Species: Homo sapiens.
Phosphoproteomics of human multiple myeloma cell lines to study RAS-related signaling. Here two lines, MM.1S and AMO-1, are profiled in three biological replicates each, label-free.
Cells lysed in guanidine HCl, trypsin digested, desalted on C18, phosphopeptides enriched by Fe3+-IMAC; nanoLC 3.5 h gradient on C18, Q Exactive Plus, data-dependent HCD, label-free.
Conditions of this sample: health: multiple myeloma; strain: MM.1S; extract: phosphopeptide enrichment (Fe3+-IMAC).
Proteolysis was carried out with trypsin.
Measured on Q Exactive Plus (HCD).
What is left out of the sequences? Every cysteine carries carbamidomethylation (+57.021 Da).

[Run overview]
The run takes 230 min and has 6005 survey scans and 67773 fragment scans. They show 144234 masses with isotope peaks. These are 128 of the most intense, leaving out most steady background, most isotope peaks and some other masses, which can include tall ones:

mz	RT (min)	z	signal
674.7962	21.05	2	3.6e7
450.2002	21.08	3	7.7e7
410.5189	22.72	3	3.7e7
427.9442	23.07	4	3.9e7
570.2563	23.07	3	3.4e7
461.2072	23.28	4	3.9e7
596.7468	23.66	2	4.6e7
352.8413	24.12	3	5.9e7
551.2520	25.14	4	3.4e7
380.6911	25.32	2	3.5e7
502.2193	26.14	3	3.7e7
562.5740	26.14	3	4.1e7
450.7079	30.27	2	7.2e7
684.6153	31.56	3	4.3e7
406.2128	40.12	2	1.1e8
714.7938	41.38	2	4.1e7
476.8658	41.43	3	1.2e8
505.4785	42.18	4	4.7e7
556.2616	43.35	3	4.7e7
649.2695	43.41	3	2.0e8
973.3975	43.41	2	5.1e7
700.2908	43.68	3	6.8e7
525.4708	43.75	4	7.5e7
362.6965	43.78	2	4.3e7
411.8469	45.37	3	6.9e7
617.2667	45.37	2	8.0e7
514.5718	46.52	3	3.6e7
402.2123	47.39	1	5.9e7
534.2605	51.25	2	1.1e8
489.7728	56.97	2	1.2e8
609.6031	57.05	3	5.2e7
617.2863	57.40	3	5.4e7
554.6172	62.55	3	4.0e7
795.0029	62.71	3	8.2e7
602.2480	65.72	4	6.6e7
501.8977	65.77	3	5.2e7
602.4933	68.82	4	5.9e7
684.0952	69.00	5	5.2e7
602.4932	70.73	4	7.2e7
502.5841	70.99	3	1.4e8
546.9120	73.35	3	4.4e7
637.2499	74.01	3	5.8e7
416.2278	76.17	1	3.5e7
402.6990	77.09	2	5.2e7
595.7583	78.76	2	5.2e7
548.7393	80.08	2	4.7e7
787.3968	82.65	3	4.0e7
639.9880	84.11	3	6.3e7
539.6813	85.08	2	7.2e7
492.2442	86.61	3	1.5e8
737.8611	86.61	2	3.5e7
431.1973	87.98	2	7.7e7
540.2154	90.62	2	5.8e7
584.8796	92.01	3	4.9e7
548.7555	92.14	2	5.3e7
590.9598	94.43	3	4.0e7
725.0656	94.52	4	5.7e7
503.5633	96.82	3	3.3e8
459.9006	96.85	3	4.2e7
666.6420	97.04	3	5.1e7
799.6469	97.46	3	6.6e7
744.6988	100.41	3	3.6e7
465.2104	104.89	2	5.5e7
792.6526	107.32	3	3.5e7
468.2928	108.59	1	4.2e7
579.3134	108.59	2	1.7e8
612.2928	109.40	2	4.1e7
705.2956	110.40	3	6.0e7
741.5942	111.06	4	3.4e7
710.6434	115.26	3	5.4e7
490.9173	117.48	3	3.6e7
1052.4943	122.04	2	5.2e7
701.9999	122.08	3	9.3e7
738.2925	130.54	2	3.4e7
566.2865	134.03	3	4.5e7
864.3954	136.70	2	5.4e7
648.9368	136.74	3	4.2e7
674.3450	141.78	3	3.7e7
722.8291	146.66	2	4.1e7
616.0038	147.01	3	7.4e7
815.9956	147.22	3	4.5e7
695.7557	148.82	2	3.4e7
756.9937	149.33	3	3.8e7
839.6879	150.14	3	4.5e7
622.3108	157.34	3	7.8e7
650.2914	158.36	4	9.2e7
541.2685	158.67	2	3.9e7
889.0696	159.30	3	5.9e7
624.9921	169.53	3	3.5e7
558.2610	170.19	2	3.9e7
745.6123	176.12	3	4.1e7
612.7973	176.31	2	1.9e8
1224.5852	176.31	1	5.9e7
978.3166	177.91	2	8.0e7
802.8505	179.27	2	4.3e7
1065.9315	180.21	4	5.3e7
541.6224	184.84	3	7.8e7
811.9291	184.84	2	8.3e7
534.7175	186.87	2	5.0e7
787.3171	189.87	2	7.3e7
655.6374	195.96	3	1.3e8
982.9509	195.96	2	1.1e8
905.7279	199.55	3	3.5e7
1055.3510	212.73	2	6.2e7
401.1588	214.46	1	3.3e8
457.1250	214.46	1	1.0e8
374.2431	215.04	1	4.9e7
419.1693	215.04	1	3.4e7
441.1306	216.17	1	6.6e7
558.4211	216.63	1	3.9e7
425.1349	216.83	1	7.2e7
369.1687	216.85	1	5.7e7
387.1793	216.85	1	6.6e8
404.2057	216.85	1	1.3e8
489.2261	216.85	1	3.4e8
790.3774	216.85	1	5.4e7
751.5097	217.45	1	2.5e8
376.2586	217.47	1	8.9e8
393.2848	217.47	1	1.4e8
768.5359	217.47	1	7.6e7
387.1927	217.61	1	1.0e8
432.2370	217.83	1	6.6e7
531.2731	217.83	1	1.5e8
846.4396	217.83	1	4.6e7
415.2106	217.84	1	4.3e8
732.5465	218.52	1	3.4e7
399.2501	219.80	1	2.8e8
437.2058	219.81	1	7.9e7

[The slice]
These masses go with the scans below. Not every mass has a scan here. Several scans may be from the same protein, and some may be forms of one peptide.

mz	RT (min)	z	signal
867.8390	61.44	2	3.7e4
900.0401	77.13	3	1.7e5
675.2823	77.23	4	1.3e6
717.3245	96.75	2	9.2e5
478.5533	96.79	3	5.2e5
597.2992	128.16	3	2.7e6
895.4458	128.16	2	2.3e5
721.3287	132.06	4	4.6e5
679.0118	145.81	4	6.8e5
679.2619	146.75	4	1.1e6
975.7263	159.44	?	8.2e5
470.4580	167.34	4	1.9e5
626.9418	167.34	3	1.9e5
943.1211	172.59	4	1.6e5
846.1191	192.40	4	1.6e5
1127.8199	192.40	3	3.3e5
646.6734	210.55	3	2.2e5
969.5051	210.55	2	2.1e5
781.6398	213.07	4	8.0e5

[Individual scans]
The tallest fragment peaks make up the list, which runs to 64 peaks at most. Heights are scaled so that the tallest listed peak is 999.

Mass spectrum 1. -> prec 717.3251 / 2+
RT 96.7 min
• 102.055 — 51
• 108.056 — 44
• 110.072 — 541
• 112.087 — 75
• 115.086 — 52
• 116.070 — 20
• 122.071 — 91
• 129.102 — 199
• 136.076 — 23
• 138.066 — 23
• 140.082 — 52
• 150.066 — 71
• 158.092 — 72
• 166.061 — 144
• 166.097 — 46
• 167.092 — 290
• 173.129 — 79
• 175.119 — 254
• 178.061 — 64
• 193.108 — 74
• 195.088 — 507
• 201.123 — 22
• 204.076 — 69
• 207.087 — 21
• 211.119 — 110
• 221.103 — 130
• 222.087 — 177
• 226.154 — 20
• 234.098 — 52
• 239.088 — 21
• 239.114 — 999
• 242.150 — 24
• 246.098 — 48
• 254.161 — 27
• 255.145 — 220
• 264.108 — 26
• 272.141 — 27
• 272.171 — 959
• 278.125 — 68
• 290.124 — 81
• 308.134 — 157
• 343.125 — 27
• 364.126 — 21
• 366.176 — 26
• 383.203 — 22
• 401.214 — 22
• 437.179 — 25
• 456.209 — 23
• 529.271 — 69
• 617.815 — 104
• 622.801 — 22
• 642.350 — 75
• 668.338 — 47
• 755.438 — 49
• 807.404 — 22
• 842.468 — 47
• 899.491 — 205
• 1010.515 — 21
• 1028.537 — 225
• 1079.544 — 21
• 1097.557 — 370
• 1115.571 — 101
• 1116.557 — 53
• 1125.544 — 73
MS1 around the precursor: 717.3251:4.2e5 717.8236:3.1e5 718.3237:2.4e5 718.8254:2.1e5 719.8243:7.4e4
Peptide call: THS[Phospho]EGSLLQEPR
Match probability: 99%
Fragment matches:
175.119,y1
272.171,y2
401.214,y3
529.271,y4
642.350,y5
755.438,y6
842.468,y7
899.491,y8
1028.537,y9
239.114,b2
158.092,y1-17
254.161,y2-18
255.145,y2-17
383.203,y3-18
1010.515,y9-18
1097.557,y10-98
617.815,y11-98^2+
221.103,b2-18
308.134,b3-98
437.179,b4-98
807.404,b8-98
211.119,a2
668.338,p-98^2+
173.129,int(SL-28)
201.123,int(SL)
242.150,int(LQ)
102.055,immonium E
110.072,immonium H
112.087,immonium R-17

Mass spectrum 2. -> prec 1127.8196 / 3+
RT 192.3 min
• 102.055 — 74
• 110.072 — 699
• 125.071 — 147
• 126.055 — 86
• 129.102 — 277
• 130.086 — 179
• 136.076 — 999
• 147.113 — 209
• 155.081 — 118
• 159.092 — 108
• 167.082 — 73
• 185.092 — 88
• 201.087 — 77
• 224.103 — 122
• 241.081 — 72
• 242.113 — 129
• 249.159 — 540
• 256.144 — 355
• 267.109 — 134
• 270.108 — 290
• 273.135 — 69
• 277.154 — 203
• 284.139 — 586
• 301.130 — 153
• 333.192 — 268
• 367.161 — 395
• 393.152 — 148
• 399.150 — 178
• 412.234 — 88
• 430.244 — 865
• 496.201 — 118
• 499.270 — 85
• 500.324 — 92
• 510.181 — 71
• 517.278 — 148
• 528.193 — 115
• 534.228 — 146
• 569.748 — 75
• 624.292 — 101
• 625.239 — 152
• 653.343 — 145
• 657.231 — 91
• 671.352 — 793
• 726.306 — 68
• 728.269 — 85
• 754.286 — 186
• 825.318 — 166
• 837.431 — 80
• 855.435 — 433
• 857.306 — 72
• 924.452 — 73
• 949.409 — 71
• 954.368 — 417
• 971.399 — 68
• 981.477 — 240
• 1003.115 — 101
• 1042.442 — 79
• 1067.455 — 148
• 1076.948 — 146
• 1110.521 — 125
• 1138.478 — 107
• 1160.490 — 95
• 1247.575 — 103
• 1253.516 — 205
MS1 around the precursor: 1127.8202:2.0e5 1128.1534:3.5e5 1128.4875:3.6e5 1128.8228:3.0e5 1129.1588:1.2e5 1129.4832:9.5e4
Peptide call: LYPPGDEEEAELADSSGLYHEGS[Phospho]PSPGSPWK
Match probability: 90%
Fragment matches:
147.113,y1
333.192,y2
430.244,y3
517.278,y4
671.352,y6
855.435,y8
277.154,b2
129.102,y1-18
130.086,y1-17
412.234,y3-18
499.270,y4-18
653.343,y6-18
837.431,y8-18
924.452,y9-98
981.477,y10-98
1110.521,y11-98
1247.575,y12-98
624.292,y12-98^2+
249.159,a2
155.081,int(PG)
167.082,int(PS-18)
185.092,int(PS)
201.087,int(EA)
224.103,int(SPG-18)
242.113,int(SPG)
256.144,int(PW-28)
267.109,int(HE)
270.108,int(PGD)
273.135,int(YH-28)
284.139,int(PW)
301.130,int(YH)
367.161,int(PPGD)
399.150,int(PGDE)
496.201,int(PPGDE)
528.193,int(PGDEE)
657.231,int(PGDEEE)
102.055,immonium E
110.072,immonium H
136.076,immonium Y
159.092,immonium W

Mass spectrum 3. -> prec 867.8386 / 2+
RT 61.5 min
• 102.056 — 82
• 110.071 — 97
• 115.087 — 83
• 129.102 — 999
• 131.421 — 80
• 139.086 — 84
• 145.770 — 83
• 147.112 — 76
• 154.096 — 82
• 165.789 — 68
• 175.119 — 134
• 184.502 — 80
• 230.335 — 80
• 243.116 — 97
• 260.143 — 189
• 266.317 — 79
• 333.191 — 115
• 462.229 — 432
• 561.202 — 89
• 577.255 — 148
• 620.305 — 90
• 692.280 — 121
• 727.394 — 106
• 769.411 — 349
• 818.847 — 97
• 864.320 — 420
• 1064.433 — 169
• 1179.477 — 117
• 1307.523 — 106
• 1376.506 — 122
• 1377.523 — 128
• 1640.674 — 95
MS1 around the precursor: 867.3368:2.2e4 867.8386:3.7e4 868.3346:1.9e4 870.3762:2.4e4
Peptide call: KMS[Phospho]GADTVGDDDEASR as its M+1 isotope
Match probability: 99%
Fragment matches:
175.119,y1
333.191,y3
462.229,y4
577.255,y5
692.280,y6
864.320,y8
1064.433,y10
1179.477,y11
1307.523,y13
260.143,b2
243.116,b2-17
102.056,immonium E

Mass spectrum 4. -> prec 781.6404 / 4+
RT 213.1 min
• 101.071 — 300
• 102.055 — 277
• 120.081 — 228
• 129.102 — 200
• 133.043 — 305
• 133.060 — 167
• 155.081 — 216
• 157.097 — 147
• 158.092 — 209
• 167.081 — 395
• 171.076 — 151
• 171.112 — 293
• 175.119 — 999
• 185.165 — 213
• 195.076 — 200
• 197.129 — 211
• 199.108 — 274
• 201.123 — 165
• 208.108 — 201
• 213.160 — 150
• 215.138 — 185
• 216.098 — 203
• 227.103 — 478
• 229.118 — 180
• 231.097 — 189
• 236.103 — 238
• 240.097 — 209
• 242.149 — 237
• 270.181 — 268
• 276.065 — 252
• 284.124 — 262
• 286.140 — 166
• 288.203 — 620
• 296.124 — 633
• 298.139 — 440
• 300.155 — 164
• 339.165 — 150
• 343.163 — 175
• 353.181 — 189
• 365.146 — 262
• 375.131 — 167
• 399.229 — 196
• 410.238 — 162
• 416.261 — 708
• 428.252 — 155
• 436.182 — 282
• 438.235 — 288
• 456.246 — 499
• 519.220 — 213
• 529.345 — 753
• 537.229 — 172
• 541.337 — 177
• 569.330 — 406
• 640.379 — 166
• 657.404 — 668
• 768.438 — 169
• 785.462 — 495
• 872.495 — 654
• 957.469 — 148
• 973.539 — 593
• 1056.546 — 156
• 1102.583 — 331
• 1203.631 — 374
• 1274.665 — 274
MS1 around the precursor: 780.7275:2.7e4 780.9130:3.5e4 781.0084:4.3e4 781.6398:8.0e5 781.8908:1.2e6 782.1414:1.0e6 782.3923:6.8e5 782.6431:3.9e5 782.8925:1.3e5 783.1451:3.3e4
Peptide call: LGVADIIDCVVLTSS[Phospho]PEATETSQQLQLR
Match probability: 60%
Close rivals: LGVADIIDCVVLTS[Phospho]SPEATETSQQLQLR (25%); LGVADIIDCVVLT[Phospho]SSPEATETSQQLQLR (10%)
These differ only in where the modification sits.
Fragment matches (best match):
175.119,y1
288.203,y2
416.261,y3
529.345,y4
657.404,y5
785.462,y6
872.495,y7
973.539,y8
1102.583,y9
1203.631,y10
1274.665,y11
171.112,b2
270.181,b3
456.246,b5
569.330,b6
957.469,b9
1056.546,b10
158.092,y1-17
640.379,y5-17
768.438,y6-17
438.235,b5-18
428.252,a5
541.337,a6
129.102,int(GV-28)
157.097,int(GV)
185.165,int(VL-28)
197.129,int(LT-18)
199.108,int(PE-28)
201.123,int(DI-28)
213.160,int(VL)
215.138,int(LT)
216.098,int(SQ)
227.103,int(PE)
229.118,int(DI)
231.097,int(TE)
242.149,int(QL)
276.065,int(DC)
286.140,int(VAD)
298.139,int(PEA)
300.155,int(ADI)
343.163,int(GVAD)
375.131,int(DCV)
101.071,immonium Q
102.055,immonium E
133.043,immonium C(cam)

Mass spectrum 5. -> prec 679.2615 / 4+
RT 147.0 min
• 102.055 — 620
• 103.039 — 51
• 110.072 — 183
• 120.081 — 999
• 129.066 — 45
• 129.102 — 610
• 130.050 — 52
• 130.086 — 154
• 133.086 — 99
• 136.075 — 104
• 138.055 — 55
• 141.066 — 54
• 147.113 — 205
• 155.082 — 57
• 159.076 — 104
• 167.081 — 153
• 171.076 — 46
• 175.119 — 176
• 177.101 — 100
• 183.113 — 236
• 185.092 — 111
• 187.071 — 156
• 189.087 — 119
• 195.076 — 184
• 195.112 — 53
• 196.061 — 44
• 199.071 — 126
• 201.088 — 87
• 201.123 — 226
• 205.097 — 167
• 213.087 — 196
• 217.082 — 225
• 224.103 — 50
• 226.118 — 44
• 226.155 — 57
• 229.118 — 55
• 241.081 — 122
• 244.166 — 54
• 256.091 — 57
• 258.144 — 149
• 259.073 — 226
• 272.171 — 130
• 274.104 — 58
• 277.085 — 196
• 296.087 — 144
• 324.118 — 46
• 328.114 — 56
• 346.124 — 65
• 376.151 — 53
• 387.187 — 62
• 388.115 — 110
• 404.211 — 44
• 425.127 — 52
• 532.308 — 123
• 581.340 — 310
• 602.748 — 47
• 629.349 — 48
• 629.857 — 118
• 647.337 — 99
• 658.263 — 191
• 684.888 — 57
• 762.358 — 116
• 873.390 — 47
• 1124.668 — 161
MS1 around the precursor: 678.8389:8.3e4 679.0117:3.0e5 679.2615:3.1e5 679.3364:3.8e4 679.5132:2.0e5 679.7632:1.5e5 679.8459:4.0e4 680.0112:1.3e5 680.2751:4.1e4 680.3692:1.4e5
Peptide call: FGESEEVEM[Oxidation]EVES[Phospho]DEEDDKQEK as its M+1 isotope
Match probability: 85%
Fragment matches:
147.113,y1
404.211,y3
532.308,y4
647.337,y5
762.358,y6
205.097,b2
129.102,y1-18
130.086,y1-17
258.144,y2-18
387.187,y3-17
873.390,y7-18
602.748,y10-98^2+
177.101,a2
256.091,int(GES-18)
274.104,int(GES)
328.114,int(ESE-18)
346.124,int(ESE)
376.151,int(VEM[Oxidation])
102.055,immonium E
120.081,immonium F

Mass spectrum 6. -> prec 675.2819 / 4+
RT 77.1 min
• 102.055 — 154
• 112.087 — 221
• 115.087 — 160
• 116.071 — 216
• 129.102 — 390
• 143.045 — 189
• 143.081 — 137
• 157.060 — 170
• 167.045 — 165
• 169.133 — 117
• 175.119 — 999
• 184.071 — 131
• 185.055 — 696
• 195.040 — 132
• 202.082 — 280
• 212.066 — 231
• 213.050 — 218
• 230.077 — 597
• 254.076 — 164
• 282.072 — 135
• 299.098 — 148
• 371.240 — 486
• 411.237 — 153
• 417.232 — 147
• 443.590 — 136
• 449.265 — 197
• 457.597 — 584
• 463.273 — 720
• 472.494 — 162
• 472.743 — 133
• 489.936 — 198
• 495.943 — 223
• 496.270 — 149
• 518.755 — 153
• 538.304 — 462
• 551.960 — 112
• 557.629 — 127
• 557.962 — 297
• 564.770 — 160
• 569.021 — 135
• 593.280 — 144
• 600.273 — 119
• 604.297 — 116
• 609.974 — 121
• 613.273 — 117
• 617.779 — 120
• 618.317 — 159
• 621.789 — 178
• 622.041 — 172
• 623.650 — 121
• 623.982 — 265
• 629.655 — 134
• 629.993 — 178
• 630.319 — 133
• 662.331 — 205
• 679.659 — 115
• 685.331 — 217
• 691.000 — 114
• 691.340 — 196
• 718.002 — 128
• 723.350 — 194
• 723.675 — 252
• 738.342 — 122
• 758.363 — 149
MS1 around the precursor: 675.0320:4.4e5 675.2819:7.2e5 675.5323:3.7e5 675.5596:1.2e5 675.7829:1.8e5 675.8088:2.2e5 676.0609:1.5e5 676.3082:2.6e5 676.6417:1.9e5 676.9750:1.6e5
Peptide call: DNS[Phospho]NSDS[Phospho]EGEDRRPAGPPREPVR as its M+1 isotope
Match probability: 35%
Close rivals: DNS[Phospho]NS[Phospho]DSEGEDRRPAGPPREPVR as its M+1 isotope (30%); DNSNS[Phospho]DS[Phospho]EGEDRRPAGPPREPVR as its M+1 isotope (25%)
These differ only in where the modification sits.
Fragment matches (best match):
175.119,y1
371.240,y3
538.304,y10^2+
411.237,y11^3+
463.273,y12^3+
230.077,b2
417.232,y7-17^2+
212.066,b2-18
213.050,b2-17
299.098,b3-98
202.082,a2
102.055,immonium E
112.087,immonium R-17

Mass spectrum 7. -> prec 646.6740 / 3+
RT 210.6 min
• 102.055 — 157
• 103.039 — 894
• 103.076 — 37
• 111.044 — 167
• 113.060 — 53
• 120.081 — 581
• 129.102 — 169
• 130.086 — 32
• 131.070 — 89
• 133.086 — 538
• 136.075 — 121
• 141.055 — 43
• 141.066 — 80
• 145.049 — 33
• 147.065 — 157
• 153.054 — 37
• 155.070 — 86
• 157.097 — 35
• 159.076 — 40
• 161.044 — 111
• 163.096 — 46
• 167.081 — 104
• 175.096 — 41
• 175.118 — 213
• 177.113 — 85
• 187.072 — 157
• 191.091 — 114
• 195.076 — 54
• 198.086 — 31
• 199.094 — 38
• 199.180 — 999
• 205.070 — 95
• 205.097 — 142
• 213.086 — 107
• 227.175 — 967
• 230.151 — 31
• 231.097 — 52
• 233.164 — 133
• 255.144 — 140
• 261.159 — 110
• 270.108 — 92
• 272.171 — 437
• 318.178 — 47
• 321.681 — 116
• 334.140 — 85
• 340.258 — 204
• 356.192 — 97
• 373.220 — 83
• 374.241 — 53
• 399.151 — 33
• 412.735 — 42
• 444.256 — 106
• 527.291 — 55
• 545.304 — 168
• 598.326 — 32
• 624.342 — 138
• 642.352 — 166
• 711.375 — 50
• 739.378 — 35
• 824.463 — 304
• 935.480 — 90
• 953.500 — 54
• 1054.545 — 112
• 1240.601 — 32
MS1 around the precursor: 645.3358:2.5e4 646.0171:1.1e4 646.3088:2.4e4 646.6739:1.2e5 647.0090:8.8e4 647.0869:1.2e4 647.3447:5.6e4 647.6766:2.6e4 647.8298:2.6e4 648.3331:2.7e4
Peptide call: ILLLFGETELS[Phospho]PTATPR
Match probability: 99%
Fragment matches:
175.118,y1
272.171,y2
373.220,y3
444.256,y4
545.304,y5
642.352,y6
321.681,y6^2+
227.175,b2
340.258,b3
255.144,y2-17
356.192,y3-17
527.291,y5-18
624.342,y6-18
711.375,y7-98
824.463,y8-98
412.735,y8-98^2+
953.500,y9-98
1054.545,y10-98
199.180,a2
159.076,int(GE-28)
187.072,int(GE)
205.097,int(FG)
213.086,int(ET-18)
231.097,int(ET)
233.164,int(LF-28)
261.159,int(LF)
318.178,int(LFG)
334.140,int(FGE)
374.241,int(LLF)
102.055,immonium E
120.081,immonium F

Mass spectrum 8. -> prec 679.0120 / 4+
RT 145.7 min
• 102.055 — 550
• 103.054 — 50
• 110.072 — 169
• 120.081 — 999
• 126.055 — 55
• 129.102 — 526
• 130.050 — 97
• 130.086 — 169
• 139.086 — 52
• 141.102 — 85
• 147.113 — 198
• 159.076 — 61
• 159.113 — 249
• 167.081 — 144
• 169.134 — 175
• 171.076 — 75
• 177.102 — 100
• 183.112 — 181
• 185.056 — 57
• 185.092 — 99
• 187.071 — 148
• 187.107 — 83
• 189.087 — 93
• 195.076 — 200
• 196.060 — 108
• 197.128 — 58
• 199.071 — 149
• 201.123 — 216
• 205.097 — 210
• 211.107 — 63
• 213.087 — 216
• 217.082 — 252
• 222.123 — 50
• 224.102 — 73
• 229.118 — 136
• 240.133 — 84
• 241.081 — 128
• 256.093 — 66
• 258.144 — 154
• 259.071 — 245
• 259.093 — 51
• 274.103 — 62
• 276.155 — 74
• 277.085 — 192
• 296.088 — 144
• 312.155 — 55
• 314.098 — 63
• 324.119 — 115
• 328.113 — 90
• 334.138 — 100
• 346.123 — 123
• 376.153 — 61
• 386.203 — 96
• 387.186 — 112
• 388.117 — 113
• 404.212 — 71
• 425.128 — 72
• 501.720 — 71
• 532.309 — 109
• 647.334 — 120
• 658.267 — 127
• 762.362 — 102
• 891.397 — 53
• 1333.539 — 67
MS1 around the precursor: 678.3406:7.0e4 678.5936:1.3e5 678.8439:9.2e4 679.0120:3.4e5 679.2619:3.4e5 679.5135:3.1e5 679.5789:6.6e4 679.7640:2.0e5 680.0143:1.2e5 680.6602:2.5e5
Peptide call: FGESEEVEM[Oxidation]EVES[Phospho]DEEDDKQEK
Match probability: 60%
Close rivals: FGES[Phospho]EEVEM[Oxidation]EVESDEEDDKQEK (25%)
These differ only in where the modification sits.
Fragment matches (best match):
147.113,y1
276.155,y2
404.212,y3
532.309,y4
647.334,y5
762.362,y6
891.397,y7
205.097,b2
334.138,b3
129.102,y1-18
130.086,y1-17
258.144,y2-18
386.203,y3-18
387.186,y3-17
501.720,y8-18^2+
1333.539,y11-98
177.102,a2
256.093,int(GES-18)
274.103,int(GES)
328.113,int(ESE-18)
346.123,int(ESE)
376.153,int(VEM[Oxidation])
102.055,immonium E
120.081,immonium F

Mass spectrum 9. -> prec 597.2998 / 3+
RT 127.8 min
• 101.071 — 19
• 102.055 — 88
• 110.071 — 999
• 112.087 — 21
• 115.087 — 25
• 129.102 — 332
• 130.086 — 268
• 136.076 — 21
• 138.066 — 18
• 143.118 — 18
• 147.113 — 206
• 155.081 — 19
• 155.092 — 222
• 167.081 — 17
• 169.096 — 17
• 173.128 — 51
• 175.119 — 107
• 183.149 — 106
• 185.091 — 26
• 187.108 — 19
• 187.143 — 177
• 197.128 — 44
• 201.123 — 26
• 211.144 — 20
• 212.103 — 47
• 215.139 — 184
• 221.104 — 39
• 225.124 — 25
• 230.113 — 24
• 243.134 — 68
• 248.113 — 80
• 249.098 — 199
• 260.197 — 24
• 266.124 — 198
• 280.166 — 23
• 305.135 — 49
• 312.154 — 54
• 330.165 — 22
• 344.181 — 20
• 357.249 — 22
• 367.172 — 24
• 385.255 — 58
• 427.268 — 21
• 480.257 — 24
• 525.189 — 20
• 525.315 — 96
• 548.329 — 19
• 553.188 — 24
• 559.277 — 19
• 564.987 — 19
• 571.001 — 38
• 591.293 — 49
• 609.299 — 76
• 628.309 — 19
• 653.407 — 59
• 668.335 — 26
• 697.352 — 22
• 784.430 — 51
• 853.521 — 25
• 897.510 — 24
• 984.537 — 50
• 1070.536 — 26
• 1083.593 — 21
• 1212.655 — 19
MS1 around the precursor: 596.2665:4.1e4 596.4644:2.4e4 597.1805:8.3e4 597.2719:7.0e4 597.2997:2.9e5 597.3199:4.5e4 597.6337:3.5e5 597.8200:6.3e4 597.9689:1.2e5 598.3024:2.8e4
Peptide call: HQTLEVSLSRDS[Phospho]PLK
Match probability: 85%
Close rivals: HQTLEVSLS[Phospho]RDSPLK (15%)
These differ only in where the modification sits.
Fragment matches (best match):
147.113,y1
260.197,y2
357.249,y3
591.293,y10^2+
266.124,b2
367.172,b3
480.257,b4
609.299,b5
129.102,y1-18
130.086,y1-17
784.430,y7-98
897.510,y8-98
984.537,y9-98
1212.655,y11-98
248.113,b2-18
249.098,b2-17
668.335,b12-98^2+
169.096,int(VS-18)
173.128,int(SL-28)
183.149,int(PL-28)
187.108,int(VS)
187.143,int(TL-28)
197.128,int(TL-18)
201.123,int(SL)
211.144,int(PL)
212.103,int(QT-18)
215.139,int(TL)
225.124,int(LE-18)
230.113,int(QT)
243.134,int(LE)
344.181,int(TLE)
101.071,immonium Q
102.055,immonium E
110.071,immonium H
112.087,immonium R-17

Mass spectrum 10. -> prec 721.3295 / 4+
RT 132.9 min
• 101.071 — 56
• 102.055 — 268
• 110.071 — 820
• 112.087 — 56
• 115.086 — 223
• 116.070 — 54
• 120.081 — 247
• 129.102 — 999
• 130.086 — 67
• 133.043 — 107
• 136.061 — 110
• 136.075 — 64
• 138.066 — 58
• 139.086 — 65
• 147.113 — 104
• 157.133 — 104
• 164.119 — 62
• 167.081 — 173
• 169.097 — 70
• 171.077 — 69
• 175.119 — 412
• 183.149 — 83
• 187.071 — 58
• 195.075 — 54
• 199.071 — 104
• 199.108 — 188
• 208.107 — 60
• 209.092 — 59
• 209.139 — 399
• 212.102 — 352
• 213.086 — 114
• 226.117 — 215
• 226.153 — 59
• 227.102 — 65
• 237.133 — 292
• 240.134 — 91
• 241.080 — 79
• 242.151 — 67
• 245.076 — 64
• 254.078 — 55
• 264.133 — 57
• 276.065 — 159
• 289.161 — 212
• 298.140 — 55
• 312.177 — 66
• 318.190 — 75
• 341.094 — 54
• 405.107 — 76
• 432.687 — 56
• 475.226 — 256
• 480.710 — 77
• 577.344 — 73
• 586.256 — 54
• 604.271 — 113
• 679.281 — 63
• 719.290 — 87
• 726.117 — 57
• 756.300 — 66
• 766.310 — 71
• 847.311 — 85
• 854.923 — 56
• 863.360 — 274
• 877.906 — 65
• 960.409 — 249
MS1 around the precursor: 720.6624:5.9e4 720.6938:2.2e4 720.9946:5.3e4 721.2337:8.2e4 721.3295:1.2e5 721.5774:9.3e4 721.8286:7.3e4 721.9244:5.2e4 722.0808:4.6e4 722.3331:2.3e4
Peptide call: HVVLGAIENKVES[Phospho]KGNS[Phospho]PPSSGEACR
Match probability: 90%
Fragment matches:
175.119,y1
679.281,y6
766.310,y7
863.360,y8
960.409,y9
480.710,y9^2+
237.133,b2
577.344,b6
318.190,b3-18
209.139,a2
102.055,immonium E
110.071,immonium H
112.087,immonium R-17
133.043,immonium C(cam)

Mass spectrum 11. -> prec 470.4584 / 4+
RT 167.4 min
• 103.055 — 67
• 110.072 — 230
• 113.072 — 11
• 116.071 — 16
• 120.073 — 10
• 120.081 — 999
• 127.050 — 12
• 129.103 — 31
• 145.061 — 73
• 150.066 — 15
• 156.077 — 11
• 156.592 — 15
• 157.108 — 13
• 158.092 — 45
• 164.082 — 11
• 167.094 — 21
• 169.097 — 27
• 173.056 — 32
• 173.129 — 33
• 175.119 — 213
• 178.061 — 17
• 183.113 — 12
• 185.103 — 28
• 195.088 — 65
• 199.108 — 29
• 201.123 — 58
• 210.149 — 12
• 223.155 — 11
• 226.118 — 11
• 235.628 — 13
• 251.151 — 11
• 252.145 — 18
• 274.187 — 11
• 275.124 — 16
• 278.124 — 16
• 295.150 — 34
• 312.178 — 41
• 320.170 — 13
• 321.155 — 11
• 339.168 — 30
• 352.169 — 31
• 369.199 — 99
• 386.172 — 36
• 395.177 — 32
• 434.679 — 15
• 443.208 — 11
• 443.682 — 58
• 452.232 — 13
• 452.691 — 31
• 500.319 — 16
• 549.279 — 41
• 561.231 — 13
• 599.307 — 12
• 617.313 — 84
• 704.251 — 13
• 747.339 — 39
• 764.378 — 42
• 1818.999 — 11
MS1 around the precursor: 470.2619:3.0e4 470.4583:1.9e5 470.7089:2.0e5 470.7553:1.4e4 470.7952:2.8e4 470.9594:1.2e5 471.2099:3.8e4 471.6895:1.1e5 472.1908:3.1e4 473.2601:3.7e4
Peptide call: N[Deamidated]GGS[Phospho]MHHLSLFFTGHR
Match probability: 75%
Fragment matches:
175.119,y1
312.178,y2
156.592,y2^2+
369.199,y3
185.103,y3^2+
235.628,y4^2+
617.313,y5
764.378,y6
173.056,b2
157.108,y1-18
158.092,y1-17
295.150,y2-17
352.169,y3-17
452.232,y4-18
599.307,y5-18
704.251,b7-98
452.691,b9-98^2+
145.061,a2
167.094,int(GH-28)
173.129,int(LS-28)
183.113,int(LS-18)
195.088,int(GH)
201.123,int(LS)
223.155,int(HL-28)
251.151,int(HL)
275.124,int(HH)
110.072,immonium H
120.081,immonium F

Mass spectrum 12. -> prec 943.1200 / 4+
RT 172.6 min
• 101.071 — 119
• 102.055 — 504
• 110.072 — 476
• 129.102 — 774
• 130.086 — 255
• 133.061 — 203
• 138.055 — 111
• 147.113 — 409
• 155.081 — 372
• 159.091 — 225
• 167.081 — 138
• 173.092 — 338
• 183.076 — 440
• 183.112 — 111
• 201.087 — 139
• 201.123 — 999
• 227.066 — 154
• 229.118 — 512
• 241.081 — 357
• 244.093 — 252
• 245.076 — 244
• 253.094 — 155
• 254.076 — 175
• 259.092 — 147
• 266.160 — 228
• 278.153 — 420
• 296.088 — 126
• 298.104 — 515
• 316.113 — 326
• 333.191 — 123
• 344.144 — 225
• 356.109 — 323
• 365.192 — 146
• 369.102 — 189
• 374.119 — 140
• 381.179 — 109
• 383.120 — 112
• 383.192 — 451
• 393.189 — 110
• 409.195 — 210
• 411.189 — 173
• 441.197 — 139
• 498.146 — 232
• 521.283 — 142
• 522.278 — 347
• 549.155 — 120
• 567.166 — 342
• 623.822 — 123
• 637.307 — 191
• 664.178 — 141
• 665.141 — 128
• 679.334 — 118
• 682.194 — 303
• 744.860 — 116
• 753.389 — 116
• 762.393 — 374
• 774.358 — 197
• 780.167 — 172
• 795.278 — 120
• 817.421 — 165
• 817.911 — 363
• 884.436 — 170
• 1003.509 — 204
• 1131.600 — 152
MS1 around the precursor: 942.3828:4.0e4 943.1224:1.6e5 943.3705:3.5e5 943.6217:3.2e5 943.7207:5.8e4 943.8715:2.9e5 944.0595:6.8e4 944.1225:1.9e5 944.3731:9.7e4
Peptide call: EADIDSS[Phospho]DES[Phospho]DIEEDIDQPS[Phospho]AHKTKHDLMMK
Match probability: 20%
Close rivals: EADIDS[Phospho]S[Phospho]DES[Phospho]DIEEDIDQPSAHKTKHDLMMK (20%); EADIDS[Phospho]SDES[Phospho]DIEEDIDQPS[Phospho]AHKTKHDLMMK (15%); EADIDS[Phospho]S[Phospho]DESDIEEDIDQPS[Phospho]AHKTKHDLMMK (15%)
These differ only in where the modification sits.
Fragment matches (best match):
147.113,y1
278.153,y2
409.195,y3
522.278,y4
637.307,y5
774.358,y6
1003.509,y8
1131.600,y9
201.087,b2
316.113,b3
129.102,y1-18
130.086,y1-17
753.389,y13-98^2+
817.421,y14-98^2+
183.076,b2-18
298.104,b3-18
411.189,b4-18
102.055,a1
173.092,a2
344.144,int(DID)
356.109,int(EED-18)
374.119,int(EED)
101.071,immonium Q
110.072,immonium H

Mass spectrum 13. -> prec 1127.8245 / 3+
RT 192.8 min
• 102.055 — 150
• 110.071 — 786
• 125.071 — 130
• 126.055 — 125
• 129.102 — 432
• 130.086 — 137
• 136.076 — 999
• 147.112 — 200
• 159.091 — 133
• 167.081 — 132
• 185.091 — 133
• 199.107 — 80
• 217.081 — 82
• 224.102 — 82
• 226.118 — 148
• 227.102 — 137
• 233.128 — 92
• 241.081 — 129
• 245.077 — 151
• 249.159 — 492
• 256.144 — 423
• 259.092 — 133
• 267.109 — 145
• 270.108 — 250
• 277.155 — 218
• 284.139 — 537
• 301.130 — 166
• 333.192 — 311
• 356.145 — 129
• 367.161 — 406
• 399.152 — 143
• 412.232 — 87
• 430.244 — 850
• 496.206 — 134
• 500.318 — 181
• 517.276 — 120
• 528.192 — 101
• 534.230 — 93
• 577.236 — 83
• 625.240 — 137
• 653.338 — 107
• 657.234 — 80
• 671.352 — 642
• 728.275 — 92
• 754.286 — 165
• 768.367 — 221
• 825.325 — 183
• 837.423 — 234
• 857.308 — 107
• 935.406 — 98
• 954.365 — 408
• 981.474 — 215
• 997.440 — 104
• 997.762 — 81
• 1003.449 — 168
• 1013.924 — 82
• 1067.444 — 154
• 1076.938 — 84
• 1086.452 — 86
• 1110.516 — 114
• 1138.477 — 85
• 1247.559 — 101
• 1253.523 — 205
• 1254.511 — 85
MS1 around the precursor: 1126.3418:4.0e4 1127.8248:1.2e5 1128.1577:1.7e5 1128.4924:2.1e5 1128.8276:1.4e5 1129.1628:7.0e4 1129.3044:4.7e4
Same precursor as scan 2. A modification may sit on another residue here, which would move the fragments between the two sites. Recurring here: scan 2's b2, y1, y2, y3, y4 and y6.
Peptide call: LYPPGDEEEAELADSSGLYHEGSPS[Phospho]PGSPWK
Match probability: 85%
Fragment matches:
147.112,y1
333.192,y2
430.244,y3
517.276,y4
671.352,y6
935.406,y8
277.155,b2
129.102,y1-18
130.086,y1-17
412.232,y3-18
653.338,y6-18
837.423,y8-98
981.474,y10-98
1110.516,y11-98
249.159,a2
167.081,int(SP-18)
185.091,int(SP)
217.081,int(DE-28)
241.081,int(EE-18)
245.077,int(DE)
256.144,int(PW-28)
259.092,int(EE)
267.109,int(HE)
270.108,int(PGD)
284.139,int(PW)
301.130,int(YH)
367.161,int(PPGD)
399.152,int(PGDE)
496.206,int(PPGDE)
528.192,int(PGDEE)
657.234,int(PGDEEE)
102.055,immonium E
110.071,immonium H
136.076,immonium Y
159.091,immonium W

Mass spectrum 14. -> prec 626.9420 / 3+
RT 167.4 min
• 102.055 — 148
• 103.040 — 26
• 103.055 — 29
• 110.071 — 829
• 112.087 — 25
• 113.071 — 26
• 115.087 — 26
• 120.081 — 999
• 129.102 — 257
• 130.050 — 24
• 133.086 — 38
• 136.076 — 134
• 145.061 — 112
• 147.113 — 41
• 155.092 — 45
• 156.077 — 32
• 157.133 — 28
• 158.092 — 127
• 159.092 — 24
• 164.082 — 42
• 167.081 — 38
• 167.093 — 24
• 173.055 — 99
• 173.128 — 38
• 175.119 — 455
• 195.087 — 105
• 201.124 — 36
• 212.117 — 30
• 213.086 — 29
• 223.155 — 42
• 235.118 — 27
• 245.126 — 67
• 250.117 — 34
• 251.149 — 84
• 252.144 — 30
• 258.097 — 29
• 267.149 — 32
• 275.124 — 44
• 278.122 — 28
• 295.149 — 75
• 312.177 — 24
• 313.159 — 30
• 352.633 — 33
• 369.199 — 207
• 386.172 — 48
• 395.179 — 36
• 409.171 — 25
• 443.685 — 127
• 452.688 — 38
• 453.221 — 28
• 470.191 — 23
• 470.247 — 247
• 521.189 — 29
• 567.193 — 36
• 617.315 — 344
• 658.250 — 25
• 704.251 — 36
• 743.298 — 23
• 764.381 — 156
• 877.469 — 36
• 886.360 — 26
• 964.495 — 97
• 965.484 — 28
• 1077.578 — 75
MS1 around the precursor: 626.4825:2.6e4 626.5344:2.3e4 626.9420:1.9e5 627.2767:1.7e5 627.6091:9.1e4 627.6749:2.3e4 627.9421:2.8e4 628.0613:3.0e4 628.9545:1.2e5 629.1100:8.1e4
Peptide call: N[Deamidated]GGS[Phospho]MHHLSLFFTGHR
Match probability: 90%
Fragment matches:
175.119,y1
312.177,y2
369.199,y3
470.247,y4
617.315,y5
764.381,y6
877.469,y7
964.495,y8
1077.578,y9
173.055,b2
158.092,y1-17
295.149,y2-17
453.221,y4-17
567.193,b6-98
704.251,b7-98
352.633,b7-98^2+
409.171,b8-98^2+
452.688,b9-98^2+
145.061,a2
167.093,int(GH-28)
173.128,int(LS-28)
195.087,int(GH)
201.124,int(LS)
223.155,int(HL-28)
251.149,int(HL)
275.124,int(HH)
110.071,immonium H
112.087,immonium R-17
120.081,immonium F

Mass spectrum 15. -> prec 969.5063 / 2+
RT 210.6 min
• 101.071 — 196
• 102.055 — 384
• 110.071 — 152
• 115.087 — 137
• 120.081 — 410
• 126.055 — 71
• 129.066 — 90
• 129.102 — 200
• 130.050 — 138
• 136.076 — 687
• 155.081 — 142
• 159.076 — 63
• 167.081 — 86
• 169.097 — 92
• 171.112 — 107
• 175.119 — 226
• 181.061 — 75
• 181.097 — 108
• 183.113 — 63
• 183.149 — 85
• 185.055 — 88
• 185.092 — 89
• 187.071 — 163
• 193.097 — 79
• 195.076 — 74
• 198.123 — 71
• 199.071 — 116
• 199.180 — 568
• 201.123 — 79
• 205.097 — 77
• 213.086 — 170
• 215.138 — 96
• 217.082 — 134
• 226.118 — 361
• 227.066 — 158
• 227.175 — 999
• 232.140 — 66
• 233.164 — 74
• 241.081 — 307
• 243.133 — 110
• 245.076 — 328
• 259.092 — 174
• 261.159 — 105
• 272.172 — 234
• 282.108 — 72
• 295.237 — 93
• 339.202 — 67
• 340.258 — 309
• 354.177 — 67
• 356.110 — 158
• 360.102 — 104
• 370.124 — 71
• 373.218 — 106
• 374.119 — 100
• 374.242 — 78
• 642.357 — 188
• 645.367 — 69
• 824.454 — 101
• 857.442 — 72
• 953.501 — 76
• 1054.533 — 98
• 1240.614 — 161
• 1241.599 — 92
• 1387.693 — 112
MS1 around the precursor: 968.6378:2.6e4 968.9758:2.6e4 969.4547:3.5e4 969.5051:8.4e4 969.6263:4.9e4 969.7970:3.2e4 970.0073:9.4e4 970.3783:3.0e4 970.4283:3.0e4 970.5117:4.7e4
Same neutral mass as scan 7, in a different charge state and at about the same time. Shared peaks include scan 7's b2, b3, y1, y2, y3 and y6.
Peptide call: ILLLFGETELS[Phospho]PTATPR
Match probability: 98%
Fragment matches:
175.119,y1
272.172,y2
373.218,y3
642.357,y6
227.175,b2
340.258,b3
824.454,y8-98
953.501,y9-98
1240.614,y12-98
1387.693,y13-98
199.180,a2
374.242,int(LLF)
102.055,immonium E
120.081,immonium F

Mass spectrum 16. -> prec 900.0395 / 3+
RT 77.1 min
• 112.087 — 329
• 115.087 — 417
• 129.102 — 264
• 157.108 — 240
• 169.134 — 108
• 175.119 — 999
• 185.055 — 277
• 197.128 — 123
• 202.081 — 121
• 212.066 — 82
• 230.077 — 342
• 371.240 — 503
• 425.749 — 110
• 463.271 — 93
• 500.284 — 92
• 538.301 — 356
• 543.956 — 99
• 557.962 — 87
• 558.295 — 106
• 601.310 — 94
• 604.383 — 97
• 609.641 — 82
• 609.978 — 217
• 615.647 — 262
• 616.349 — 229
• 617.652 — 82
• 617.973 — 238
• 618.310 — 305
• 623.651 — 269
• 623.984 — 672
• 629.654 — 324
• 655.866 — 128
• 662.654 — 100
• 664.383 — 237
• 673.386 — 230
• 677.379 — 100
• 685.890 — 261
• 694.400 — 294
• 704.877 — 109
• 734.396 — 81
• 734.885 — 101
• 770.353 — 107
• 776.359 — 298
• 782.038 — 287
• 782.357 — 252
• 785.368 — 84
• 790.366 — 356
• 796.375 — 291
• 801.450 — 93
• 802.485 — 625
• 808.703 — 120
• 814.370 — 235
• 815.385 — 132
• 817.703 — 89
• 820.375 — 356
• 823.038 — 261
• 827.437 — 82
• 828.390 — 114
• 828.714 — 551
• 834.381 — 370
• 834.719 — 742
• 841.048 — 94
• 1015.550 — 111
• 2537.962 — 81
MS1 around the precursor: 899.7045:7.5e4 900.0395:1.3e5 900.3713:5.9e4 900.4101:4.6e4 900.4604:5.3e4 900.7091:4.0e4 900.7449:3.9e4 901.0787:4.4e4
Peptide call: DNS[Phospho]NS[Phospho]DSEGEDRRPAGPPREPVR as its M+1 isotope
Match probability: 30%
Close rivals: DNS[Phospho]NSDS[Phospho]EGEDRRPAGPPREPVR as its M+1 isotope (30%); DNSNS[Phospho]DS[Phospho]EGEDRRPAGPPREPVR as its M+1 isotope (25%)
These differ only in where the modification sits.
Fragment matches (best match):
175.119,y1
371.240,y3
500.284,y4
425.749,y7^2+
538.301,y10^2+
616.349,y11^2+
694.400,y12^2+
230.077,b2
157.108,y1-18
685.890,y12-17^2+
212.066,b2-18
202.081,a2
112.087,immonium R-17

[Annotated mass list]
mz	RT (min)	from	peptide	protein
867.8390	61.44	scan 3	KMS[Phospho]GADTVGDDDEASR as its M+1 isotope	RGS3
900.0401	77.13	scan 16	DNS[Phospho]NS[Phospho]DSEGEDRRPAGPPREPVR as its M+1 isotope (site uncertain)	NFATC2IP
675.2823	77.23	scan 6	DNS[Phospho]NSDS[Phospho]EGEDRRPAGPPREPVR as its M+1 isotope (site uncertain)	NFATC2IP
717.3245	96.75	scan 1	THS[Phospho]EGSLLQEPR	RGS3
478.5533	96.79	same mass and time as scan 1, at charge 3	THS[Phospho]EGSLLQEPR	RGS3
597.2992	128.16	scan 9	HQTLEVSLSRDS[Phospho]PLK (site uncertain)	NFATC2IP
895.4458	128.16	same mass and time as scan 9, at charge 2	HQTLEVSLSRDS[Phospho]PLK (site uncertain)	NFATC2IP
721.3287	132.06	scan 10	HVVLGAIENKVES[Phospho]KGNS[Phospho]PPSSGEACR	NAA10
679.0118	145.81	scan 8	FGESEEVEM[Oxidation]EVES[Phospho]DEEDDKQEK (site uncertain)	SF3A1
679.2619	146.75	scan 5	FGESEEVEM[Oxidation]EVES[Phospho]DEEDDKQEK as its M+1 isotope	SF3A1
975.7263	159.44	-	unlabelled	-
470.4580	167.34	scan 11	N[Deamidated]GGS[Phospho]MHHLSLFFTGHR (uncertain)	RGS3, if the peptide is right
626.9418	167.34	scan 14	N[Deamidated]GGS[Phospho]MHHLSLFFTGHR	RGS3
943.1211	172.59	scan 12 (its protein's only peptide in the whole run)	EADIDSS[Phospho]DES[Phospho]DIEEDIDQPS[Phospho]AHKTKHDLMMK (only a guess)	CPSF2, if the peptide is right (rests on one peptide)
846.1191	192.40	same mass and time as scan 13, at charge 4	LYPPGDEEEAELADSSGLYHEGSPS[Phospho]PGSPWK	NFATC2IP
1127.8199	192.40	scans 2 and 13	LYPPGDEEEAELADSSGLYHEGS[Phospho]PSPGSPWK	NFATC2IP
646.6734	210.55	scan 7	ILLLFGETELS[Phospho]PTATPR	NFATC2IP
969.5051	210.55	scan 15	ILLLFGETELS[Phospho]PTATPR	NFATC2IP
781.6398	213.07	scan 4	LGVADIIDCVVLTSS[Phospho]PEATETSQQLQLR (site uncertain)	NFATC2IP

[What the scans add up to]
- Scans 1, 3 and 14: 3 peptides of Regulator of G-protein signaling 3 (RGS3, P49796). These scans cover residues 941-952 and 989-1020 of its 1198 residues. Scan 11 may belong here too.
- Scans 2, 4, 6, 7, 9, 13, 15 and 16: 5 peptides of NFATC2-interacting protein (NFATC2IP, Q8NCF5). These scans cover residues 86-108, 146-176, 304-320, 324-351 and 358-372 of its 419 residues.